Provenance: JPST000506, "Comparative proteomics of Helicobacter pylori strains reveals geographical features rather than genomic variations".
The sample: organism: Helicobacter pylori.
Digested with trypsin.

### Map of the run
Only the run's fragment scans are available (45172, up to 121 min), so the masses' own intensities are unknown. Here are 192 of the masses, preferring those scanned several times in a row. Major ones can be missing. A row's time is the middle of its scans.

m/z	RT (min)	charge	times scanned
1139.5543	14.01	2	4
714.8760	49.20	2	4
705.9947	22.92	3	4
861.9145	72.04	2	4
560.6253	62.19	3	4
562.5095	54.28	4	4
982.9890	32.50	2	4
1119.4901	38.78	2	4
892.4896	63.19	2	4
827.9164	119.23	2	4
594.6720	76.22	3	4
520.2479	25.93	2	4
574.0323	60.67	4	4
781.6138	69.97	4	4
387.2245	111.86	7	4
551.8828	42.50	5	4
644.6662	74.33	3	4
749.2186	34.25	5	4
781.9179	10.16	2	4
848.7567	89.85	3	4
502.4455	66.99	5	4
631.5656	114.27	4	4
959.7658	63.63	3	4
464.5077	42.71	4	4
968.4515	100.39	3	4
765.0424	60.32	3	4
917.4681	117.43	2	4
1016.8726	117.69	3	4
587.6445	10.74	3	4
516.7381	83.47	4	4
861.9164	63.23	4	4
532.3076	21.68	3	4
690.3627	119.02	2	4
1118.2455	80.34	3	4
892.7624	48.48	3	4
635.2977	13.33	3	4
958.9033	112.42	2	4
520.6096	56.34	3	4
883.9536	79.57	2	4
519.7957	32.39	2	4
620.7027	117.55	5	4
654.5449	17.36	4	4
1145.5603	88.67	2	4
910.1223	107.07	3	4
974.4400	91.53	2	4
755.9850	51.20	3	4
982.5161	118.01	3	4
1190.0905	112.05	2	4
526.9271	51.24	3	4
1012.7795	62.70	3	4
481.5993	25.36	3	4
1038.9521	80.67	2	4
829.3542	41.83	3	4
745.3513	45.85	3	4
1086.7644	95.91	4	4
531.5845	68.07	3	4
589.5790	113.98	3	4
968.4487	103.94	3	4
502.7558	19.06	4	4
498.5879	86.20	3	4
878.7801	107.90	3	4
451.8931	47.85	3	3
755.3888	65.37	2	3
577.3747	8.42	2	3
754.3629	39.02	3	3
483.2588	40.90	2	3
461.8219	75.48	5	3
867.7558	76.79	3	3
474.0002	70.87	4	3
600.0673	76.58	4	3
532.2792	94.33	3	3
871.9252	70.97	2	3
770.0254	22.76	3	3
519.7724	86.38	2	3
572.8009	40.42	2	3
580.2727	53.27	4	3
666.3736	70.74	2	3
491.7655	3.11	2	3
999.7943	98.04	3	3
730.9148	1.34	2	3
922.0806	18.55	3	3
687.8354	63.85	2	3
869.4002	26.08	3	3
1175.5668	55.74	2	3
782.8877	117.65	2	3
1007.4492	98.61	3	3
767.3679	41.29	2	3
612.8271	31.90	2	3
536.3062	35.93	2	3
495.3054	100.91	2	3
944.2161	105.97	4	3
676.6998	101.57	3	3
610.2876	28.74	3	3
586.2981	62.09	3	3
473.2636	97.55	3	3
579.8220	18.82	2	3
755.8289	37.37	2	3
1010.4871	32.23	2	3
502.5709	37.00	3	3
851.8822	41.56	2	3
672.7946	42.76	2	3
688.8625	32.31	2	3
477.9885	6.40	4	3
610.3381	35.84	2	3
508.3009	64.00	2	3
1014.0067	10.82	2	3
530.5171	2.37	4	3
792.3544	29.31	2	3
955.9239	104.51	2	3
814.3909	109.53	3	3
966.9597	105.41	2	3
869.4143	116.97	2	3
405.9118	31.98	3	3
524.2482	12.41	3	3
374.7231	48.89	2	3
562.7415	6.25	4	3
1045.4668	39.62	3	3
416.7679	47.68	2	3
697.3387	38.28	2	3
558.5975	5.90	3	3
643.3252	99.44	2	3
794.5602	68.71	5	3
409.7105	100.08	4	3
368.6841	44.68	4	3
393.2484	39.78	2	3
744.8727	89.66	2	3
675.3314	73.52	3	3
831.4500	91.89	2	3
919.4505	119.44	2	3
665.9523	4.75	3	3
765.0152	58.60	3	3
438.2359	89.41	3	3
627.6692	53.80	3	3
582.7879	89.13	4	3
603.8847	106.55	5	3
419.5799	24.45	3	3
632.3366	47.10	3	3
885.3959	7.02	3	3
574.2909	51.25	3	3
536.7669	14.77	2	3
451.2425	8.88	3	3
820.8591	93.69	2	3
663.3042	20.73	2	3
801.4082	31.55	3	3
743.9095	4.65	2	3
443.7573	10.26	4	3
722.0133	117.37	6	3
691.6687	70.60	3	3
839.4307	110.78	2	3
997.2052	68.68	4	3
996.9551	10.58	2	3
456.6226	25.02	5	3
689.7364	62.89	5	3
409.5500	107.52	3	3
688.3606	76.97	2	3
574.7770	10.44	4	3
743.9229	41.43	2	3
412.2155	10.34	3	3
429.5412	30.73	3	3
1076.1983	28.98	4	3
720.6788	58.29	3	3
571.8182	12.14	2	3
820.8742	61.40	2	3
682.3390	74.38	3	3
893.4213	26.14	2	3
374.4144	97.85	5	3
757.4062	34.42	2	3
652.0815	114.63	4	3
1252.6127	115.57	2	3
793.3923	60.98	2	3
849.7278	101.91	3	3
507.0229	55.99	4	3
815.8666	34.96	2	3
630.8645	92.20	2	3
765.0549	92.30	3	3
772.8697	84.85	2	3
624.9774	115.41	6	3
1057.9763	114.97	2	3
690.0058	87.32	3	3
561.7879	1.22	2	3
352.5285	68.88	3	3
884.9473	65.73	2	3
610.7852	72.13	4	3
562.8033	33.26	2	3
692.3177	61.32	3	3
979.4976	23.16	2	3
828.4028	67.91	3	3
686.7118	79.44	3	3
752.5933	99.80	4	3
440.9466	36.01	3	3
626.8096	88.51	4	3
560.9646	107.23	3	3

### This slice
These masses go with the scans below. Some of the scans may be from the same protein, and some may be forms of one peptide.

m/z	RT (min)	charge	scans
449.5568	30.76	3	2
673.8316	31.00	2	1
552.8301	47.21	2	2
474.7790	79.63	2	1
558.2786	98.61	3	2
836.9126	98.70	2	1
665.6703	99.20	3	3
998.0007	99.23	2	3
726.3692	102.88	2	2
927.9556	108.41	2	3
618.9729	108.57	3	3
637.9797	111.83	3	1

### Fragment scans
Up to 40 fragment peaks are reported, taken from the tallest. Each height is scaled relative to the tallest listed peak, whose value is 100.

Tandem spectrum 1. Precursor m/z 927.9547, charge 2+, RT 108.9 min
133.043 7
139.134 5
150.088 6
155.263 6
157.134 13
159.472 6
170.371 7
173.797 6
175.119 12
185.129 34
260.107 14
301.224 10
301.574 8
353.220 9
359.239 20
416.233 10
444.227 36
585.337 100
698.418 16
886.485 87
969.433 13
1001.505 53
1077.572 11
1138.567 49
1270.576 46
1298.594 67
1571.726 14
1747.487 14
Candidates, best first:
* LAVC[Carbamidomethyl]IC[Carbamidomethyl]HDGMIPELAR | 0.99
Peaks accounted for:
585.337: y5
886.485: y8
1298.594: y11
1001.505: y9
1138.567: y10
1270.576: b11
444.227: b4
185.129: b2
359.239: y3
698.418: y6
1571.726: y13
260.107: int(VC[Carbamidomethyl])
969.433: b8
157.134: a2
175.119: y1
416.233: a4
133.043: immonium C(cam)

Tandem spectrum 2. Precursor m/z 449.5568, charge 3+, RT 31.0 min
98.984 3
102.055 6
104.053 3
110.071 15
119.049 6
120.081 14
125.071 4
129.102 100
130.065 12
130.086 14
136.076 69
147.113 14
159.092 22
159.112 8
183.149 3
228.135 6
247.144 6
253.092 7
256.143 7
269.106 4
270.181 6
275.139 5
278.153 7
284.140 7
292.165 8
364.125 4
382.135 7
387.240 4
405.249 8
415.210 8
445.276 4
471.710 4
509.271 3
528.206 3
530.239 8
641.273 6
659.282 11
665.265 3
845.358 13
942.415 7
Candidates, best first:
* YKLPWEDHMK | 0.99
Peaks accounted for:
129.102: y1-H2O
136.076: immonium Y
159.092: immonium W
110.071: immonium H
147.113: y1
130.086: y1-NH3
845.358: y6
659.282: y5
415.210: y3
530.239: y4
292.165: b2
405.249: b3
942.415: y7
382.135: int(EDH)
278.153: y2
284.140: int(PW)
256.143: int(PW-CO)
253.092: int(DH)
641.273: y5-H2O
102.055: immonium E
275.139: b2-NH3
269.106: int(HM)
364.125: int(EDH-H2O)
387.240: b3-H2O
471.710: y7++
104.053: immonium M
528.206: int(PWED)
665.265: int(PWEDH)

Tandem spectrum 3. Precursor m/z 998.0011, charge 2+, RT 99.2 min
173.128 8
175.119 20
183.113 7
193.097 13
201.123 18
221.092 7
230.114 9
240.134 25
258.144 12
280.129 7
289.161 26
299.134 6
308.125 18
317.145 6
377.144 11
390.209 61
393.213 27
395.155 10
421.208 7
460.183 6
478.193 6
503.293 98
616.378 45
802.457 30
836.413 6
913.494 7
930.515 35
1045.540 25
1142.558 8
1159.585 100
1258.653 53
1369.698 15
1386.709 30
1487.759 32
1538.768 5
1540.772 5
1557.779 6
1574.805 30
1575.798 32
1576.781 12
Candidates, best first:
* ISGYSTQVNDQWILTNR | 0.99
Peaks accounted for:
1159.585: y9
503.293: y4
390.209: y3
1258.653: y10
616.378: y5
930.515: y7
1487.759: y12
1575.798: y13 13C
1386.709: y11
1574.805: y13
802.457: y6
393.213: a4
289.161: y2
1045.540: y8
240.134: b3-H2O
175.119: y1
308.125: int(SGY)
201.123: b2
193.097: int(GY-CO)
258.144: b3
395.155: int(SGYS)
230.114: int(TQ)
1142.558: y9-NH3
173.128: a2
913.494: y7-NH3
221.092: int(GY)
183.113: b2-H2O
421.208: b4
836.413: b8
1557.779: y13-NH3
317.145: int(STQ)
299.134: int(STQ-H2O)

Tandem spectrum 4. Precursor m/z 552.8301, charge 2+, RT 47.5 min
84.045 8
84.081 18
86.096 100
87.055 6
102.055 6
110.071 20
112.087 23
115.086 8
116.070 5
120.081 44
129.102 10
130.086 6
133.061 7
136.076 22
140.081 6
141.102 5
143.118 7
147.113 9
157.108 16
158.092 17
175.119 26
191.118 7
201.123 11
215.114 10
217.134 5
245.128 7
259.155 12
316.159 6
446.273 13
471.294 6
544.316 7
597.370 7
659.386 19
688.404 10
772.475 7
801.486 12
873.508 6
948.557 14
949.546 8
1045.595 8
Candidates, best first:
* RFILEITGR | 0.99
Peaks accounted for:
86.096: immonium L/I
120.081: immonium F
175.119: y1
112.087: immonium R-NH3
659.386: b5
158.092: y1-NH3
157.108: y1-H2O
948.557: y8
446.273: y4
801.486: y7
215.114: y2-NH3
688.404: y6
84.045: immonium E-H2O
772.475: b6
544.316: prec-NH3++
316.159: y3-NH3
873.508: b7
102.055: immonium E

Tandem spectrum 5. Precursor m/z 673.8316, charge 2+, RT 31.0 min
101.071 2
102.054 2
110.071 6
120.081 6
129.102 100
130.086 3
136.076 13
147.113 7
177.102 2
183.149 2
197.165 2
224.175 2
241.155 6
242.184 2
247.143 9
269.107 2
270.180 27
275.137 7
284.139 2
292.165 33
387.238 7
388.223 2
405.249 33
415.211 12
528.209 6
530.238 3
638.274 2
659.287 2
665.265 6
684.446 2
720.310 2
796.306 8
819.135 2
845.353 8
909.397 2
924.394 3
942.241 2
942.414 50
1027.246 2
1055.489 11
The same neutral mass as scan 2, in a different charge state and at about the same time. Recurring here: scan 2's b2, b3, y1, y3, y4, y5, y6 and y7.
Candidates, best first:
* YKLPWEDHMK | 0.99
Peaks accounted for:
129.102: y1-H2O
942.414: y7
292.165: b2
405.249: b3
136.076: immonium Y
415.211: y3
1055.489: y8
845.353: y6
796.306: int(PWEDHM)
387.238: b3-H2O
147.113: y1
275.137: b2-NH3
665.265: int(PWEDH)
110.071: immonium H
528.209: int(PWED)
530.238: y4
130.086: y1-NH3
924.394: y7-H2O
659.287: y5
269.107: int(HM)
284.139: int(PW)
388.223: b3-NH3
102.054: immonium E
242.184: int(KL)

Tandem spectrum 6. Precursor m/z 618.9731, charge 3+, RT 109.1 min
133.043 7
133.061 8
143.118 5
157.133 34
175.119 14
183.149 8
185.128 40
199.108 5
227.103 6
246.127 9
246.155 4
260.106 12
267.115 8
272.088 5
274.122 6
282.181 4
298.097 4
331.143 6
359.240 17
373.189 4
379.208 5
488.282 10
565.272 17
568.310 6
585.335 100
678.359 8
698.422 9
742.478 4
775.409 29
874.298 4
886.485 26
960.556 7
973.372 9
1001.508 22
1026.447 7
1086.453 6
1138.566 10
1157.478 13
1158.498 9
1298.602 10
Same neutral mass as scan 1, at another charge and at about the same time. The peaks in common include scan 1's y1, y3, y5, y6, y8, y9, y10 and y11.
Candidates, best first:
* LAVC[Carbamidomethyl]IC[Carbamidomethyl]HDGMIPELAR | 0.99
Peaks accounted for:
585.335: y5
185.128: b2
157.133: a2
886.485: y8
1001.508: y9
359.240: y3
175.119: y1
260.106: int(VC[Carbamidomethyl])
1138.566: y10
1298.602: y11
488.282: y4
246.127: int(C[Carbamidomethyl]I-CO)
698.422: y6
133.043: immonium C(cam)
1026.447: b9
568.310: y5-NH3
274.122: int(C[Carbamidomethyl]I)
227.103: int(PE)
331.143: int(AVC[Carbamidomethyl])
199.108: int(PE-CO)
246.155: y2
298.097: int(C[Carbamidomethyl]H)
373.189: int(VC[Carbamidomethyl]I)

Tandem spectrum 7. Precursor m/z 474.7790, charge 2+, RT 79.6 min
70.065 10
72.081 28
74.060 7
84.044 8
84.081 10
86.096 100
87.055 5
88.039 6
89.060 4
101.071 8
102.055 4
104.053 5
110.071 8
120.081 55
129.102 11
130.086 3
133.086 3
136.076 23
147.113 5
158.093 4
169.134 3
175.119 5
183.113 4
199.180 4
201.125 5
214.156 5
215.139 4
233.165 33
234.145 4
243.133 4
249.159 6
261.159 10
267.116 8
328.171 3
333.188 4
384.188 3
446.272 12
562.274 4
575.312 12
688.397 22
Relative to scan 4, this peptide measures about 156.10 Da lighter. The peaks in common include scan 4's y1, y4 and y6.
Candidates, best first:
* FILEITGR | 0.85
* other | 0.15
Peaks accounted for:
86.096: immonium L/I
120.081: immonium F
233.165: a2
688.397: y6
575.312: y5
446.272: y4
261.159: b2
84.044: immonium E-H2O
74.060: immonium T
175.119: y1
243.133: int(LE)
102.055: immonium E
215.139: int(IT)
333.188: y3
158.093: y1-NH3

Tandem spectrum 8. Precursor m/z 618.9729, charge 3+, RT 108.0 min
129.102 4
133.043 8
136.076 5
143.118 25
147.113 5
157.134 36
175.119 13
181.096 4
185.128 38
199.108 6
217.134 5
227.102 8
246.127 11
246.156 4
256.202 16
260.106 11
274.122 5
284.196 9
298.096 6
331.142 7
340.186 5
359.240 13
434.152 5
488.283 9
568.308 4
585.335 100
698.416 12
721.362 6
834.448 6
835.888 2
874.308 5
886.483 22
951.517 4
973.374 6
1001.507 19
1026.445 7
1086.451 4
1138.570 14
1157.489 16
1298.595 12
Same precursor as scan 6. Recurring here: that scan's y3, y4, y5, y6, y8, y9, y10 and y11.
Candidates, best first:
* LAVC[Carbamidomethyl]IC[Carbamidomethyl]HDGMIPELAR | 0.99
Peaks accounted for:
585.335: y5
185.128: b2
157.134: a2
886.483: y8
1001.507: y9
256.202: a3
1157.489: b10
1138.570: y10
359.240: y3
175.119: y1
1298.595: y11
698.416: y6
260.106: int(VC[Carbamidomethyl])
246.127: int(C[Carbamidomethyl]I-CO)
488.283: y4
284.196: b3
133.043: immonium C(cam)
227.102: int(PE)
331.142: int(AVC[Carbamidomethyl])
1026.445: b9
199.108: int(PE-CO)
298.096: int(C[Carbamidomethyl]H)
274.122: int(C[Carbamidomethyl]I)
340.186: int(IPE)
434.152: int(C[Carbamidomethyl]IC[Carbamidomethyl])
246.156: y2
568.308: y5-NH3
835.888: y14++

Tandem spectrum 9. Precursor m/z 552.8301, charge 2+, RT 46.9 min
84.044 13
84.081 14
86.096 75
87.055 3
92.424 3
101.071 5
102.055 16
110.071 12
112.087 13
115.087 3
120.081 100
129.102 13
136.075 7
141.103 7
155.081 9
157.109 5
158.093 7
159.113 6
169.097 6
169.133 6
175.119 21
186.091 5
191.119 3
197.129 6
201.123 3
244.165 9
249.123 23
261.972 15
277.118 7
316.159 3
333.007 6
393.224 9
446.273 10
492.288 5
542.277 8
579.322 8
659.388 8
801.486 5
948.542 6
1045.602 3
The same precursor as scan 4. The peaks in common include that scan's b5, y1, y4 and y7.
Candidates, best first:
* RFILEITGR | 0.98
Peaks accounted for:
120.081: immonium F
86.096: immonium L/I
175.119: y1
102.055: immonium E
84.044: immonium E-H2O
112.087: immonium R-NH3
446.273: y4
659.388: b5
158.093: y1-NH3
157.109: y1-H2O
801.486: y7
316.159: y3-NH3

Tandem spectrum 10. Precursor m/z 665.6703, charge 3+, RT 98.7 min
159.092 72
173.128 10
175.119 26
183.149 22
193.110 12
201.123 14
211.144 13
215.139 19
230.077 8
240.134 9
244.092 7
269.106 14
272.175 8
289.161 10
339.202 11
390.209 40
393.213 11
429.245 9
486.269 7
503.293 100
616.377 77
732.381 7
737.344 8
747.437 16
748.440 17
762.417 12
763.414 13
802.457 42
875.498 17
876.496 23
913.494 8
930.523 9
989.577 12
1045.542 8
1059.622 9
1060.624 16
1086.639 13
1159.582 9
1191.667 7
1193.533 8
Same neutral mass as scan 3, in a different charge state. The peaks in common include that scan's y2, y3, y4, y5, y6, y7, y8 and y9.
Candidates, best first:
* ISGYSTQVNDQWILTNR | 0.99
Peaks accounted for:
503.293: y4
616.377: y5
159.092: immonium W
802.457: y6
390.209: y3
175.119: y1
215.139: int(LT)
201.123: b2
289.161: y2
173.128: a2
1159.582: y9
240.134: b3-H2O
930.523: y7
230.077: int(ND)
1045.542: y8
1193.533: b11
913.494: y7-NH3
737.344: b7
244.092: int(DQ)
486.269: y4-NH3

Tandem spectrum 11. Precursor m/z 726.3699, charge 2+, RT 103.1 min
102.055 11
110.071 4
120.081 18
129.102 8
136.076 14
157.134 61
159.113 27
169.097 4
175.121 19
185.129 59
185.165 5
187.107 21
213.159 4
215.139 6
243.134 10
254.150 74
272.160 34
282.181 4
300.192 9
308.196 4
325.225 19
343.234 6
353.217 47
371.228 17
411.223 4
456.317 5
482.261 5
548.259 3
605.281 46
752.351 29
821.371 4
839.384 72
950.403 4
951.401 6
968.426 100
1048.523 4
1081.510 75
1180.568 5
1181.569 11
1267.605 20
Candidates, best first:
* ALSVIESFGNC[Carbamidomethyl]VR | 0.99
Peaks accounted for:
968.426: y8
1081.510: y9
254.150: b3-H2O
839.384: y7
157.134: a2
185.129: b2
353.217: b4-H2O
605.281: y5
272.160: b3
752.351: y6
159.113: int(SV-CO)
187.107: int(SV)
1267.605: y11
175.121: y1
120.081: immonium F
371.228: b4
102.055: immonium E
243.134: int(IE)
300.192: int(LSV)
215.139: int(IE-CO)
951.401: y8-NH3
343.234: a4
185.165: int(VI-CO)
1180.568: y10
169.097: int(SV-H2O)
282.181: int(LSV-H2O)
821.371: y7-H2O
213.159: int(VI)
548.259: y4

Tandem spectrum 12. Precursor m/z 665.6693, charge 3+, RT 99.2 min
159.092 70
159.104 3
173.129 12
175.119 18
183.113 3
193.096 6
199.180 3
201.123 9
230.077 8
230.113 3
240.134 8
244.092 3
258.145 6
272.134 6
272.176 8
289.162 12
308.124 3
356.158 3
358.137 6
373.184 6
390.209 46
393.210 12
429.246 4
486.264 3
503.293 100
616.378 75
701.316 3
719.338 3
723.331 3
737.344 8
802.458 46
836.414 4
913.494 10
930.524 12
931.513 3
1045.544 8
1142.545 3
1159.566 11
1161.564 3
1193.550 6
Same neutral mass as scan 3, at another charge and at about the same time. Recurring here: that scan's y1, y2, y3, y4, y5, y6, y7 and y8.
Candidates, best first:
* ISGYSTQVNDQWILTNR | 0.99
Peaks accounted for:
503.293: y4
616.378: y5
159.092: immonium W
802.458: y6
390.209: y3
175.119: y1
173.129: a2
289.162: y2
930.524: y7
913.494: y7-NH3
201.123: b2
1045.544: y8
230.077: int(ND)
737.344: b7
240.134: b3-H2O
258.145: b3
373.184: y3-NH3
272.134: y2-NH3
1193.550: b11
358.137: int(NDQ)
836.414: b8
486.264: y4-NH3
230.113: int(TQ)
244.092: int(DQ)
183.113: b2-H2O
308.124: int(SGY)
719.338: b7-H2O

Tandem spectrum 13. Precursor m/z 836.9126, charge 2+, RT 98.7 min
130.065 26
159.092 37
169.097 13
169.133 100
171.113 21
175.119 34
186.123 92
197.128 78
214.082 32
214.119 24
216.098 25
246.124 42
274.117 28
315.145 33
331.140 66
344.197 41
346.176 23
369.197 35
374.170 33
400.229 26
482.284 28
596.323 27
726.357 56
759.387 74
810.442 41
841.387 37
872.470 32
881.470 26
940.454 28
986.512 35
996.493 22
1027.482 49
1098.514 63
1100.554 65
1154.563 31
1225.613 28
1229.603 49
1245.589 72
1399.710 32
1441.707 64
Candidates, best first:
* SWGLENNIYNLGHR | 0.99
Peaks accounted for:
759.387: y6
331.140: b3
1100.554: y9
1229.603: y10
246.124: a2
159.092: immonium W
369.197: y3
986.512: y8
175.119: y1
1399.710: y12
872.470: y7
482.284: y4
274.117: b2
596.323: y5

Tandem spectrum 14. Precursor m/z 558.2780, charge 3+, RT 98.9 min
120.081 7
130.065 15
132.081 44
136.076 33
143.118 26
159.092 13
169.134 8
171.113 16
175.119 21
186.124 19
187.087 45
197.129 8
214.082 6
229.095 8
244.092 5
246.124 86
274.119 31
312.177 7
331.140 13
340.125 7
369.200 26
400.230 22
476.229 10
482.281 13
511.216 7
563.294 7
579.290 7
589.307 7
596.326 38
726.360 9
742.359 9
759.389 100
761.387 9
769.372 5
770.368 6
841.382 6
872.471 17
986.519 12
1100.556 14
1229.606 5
Same neutral mass as scan 13, in a different charge state and at about the same time. The peaks in common include scan 13's y3, y4, y5, y6, y7, y8, y9 and y10.
Candidates, best first:
* SWGLENNIYNLGHR | 0.99
Peaks accounted for:
759.389: y6
246.124: a2
596.326: y5
136.076: immonium Y
274.119: b2
369.200: y3
143.118: int(GL-CO)
175.119: y1
872.471: y7
171.113: int(GL)
1100.556: y9
482.281: y4
331.140: b3
159.092: immonium W
986.519: y8
742.359: y6-NH3
229.095: int(NN)
312.177: y2
579.290: y5-NH3
1229.606: y10
244.092: int(EN)

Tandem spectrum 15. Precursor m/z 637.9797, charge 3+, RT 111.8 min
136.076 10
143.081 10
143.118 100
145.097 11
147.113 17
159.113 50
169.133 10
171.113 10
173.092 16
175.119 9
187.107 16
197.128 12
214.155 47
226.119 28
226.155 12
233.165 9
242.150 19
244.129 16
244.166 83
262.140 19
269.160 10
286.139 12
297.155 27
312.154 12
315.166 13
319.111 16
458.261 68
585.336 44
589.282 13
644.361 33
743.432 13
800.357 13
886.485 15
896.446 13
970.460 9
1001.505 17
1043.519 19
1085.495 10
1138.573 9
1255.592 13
Candidates, best first:
* [Carbamidomethyl]-LAVC[Carbamidomethyl]IC[Carbamidomethyl]HDGMIPELAR | 0.35
* other | 0.65
Peaks accounted for:
143.118: a1
214.155: a2
585.336: y5
242.150: b2
1001.505: y9
886.485: y8
171.113: b1
1138.573: y10
175.119: y1

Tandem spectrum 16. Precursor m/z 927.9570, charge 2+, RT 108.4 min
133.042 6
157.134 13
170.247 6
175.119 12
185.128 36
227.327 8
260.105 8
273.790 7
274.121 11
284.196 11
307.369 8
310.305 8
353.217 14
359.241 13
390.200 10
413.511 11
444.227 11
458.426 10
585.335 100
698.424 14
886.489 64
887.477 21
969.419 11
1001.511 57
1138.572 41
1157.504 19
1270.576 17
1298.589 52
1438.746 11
Same neutral mass as scan 6, in a different charge state. Shared peaks include scan 6's y1, y3, y5, y6, y8, y9, y10 and y11.
Candidates, best first:
* LAVC[Carbamidomethyl]IC[Carbamidomethyl]HDGMIPELAR | 0.99
Peaks accounted for:
585.335: y5
886.489: y8
1001.511: y9
1298.589: y11
1138.572: y10
185.128: b2
1157.504: b10
1270.576: b11
698.424: y6
359.241: y3
157.134: a2
175.119: y1
444.227: b4
274.121: int(C[Carbamidomethyl]I)
284.196: b3
969.419: b8
260.105: int(VC[Carbamidomethyl])
133.042: immonium C(cam)

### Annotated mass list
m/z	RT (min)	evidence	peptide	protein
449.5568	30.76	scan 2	YKLPWEDHMK	amiF
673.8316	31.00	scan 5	YKLPWEDHMK	amiF
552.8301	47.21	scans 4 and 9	RFILEITGR	proC
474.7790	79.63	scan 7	FILEITGR	proC
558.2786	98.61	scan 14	SWGLENNIYNLGHR	amiF
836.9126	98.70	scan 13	SWGLENNIYNLGHR	amiF
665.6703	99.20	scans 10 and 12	ISGYSTQVNDQWILTNR	amiF
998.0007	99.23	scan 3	ISGYSTQVNDQWILTNR	amiF
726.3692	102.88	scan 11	ALSVIESFGNC[Carbamidomethyl]VR	proC
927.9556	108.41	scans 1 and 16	LAVC[Carbamidomethyl]IC[Carbamidomethyl]HDGMIPELAR	amiF
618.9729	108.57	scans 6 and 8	LAVC[Carbamidomethyl]IC[Carbamidomethyl]HDGMIPELAR	amiF
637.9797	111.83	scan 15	[Carbamidomethyl]-LAVC[Carbamidomethyl]IC[Carbamidomethyl]HDGMIPELAR (only a guess)	amiF, if the peptide is right

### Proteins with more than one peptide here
- Scans 1, 2, 3, 5, 6, 8, 10, 12, 13, 14 and 16: 4 peptides of Formamidase (amiF, O25836). These scans cover residues 161-176, 189-205, 269-282 and 307-316 of its 334 residues. Scan 15 may belong here too.
- Scans 4, 7, 9 and 11: 3 peptides of Pyrroline-5-carboxylate reductase (proC, O25773). These scans cover residues 27-35 and 140-152 of its 257 residues.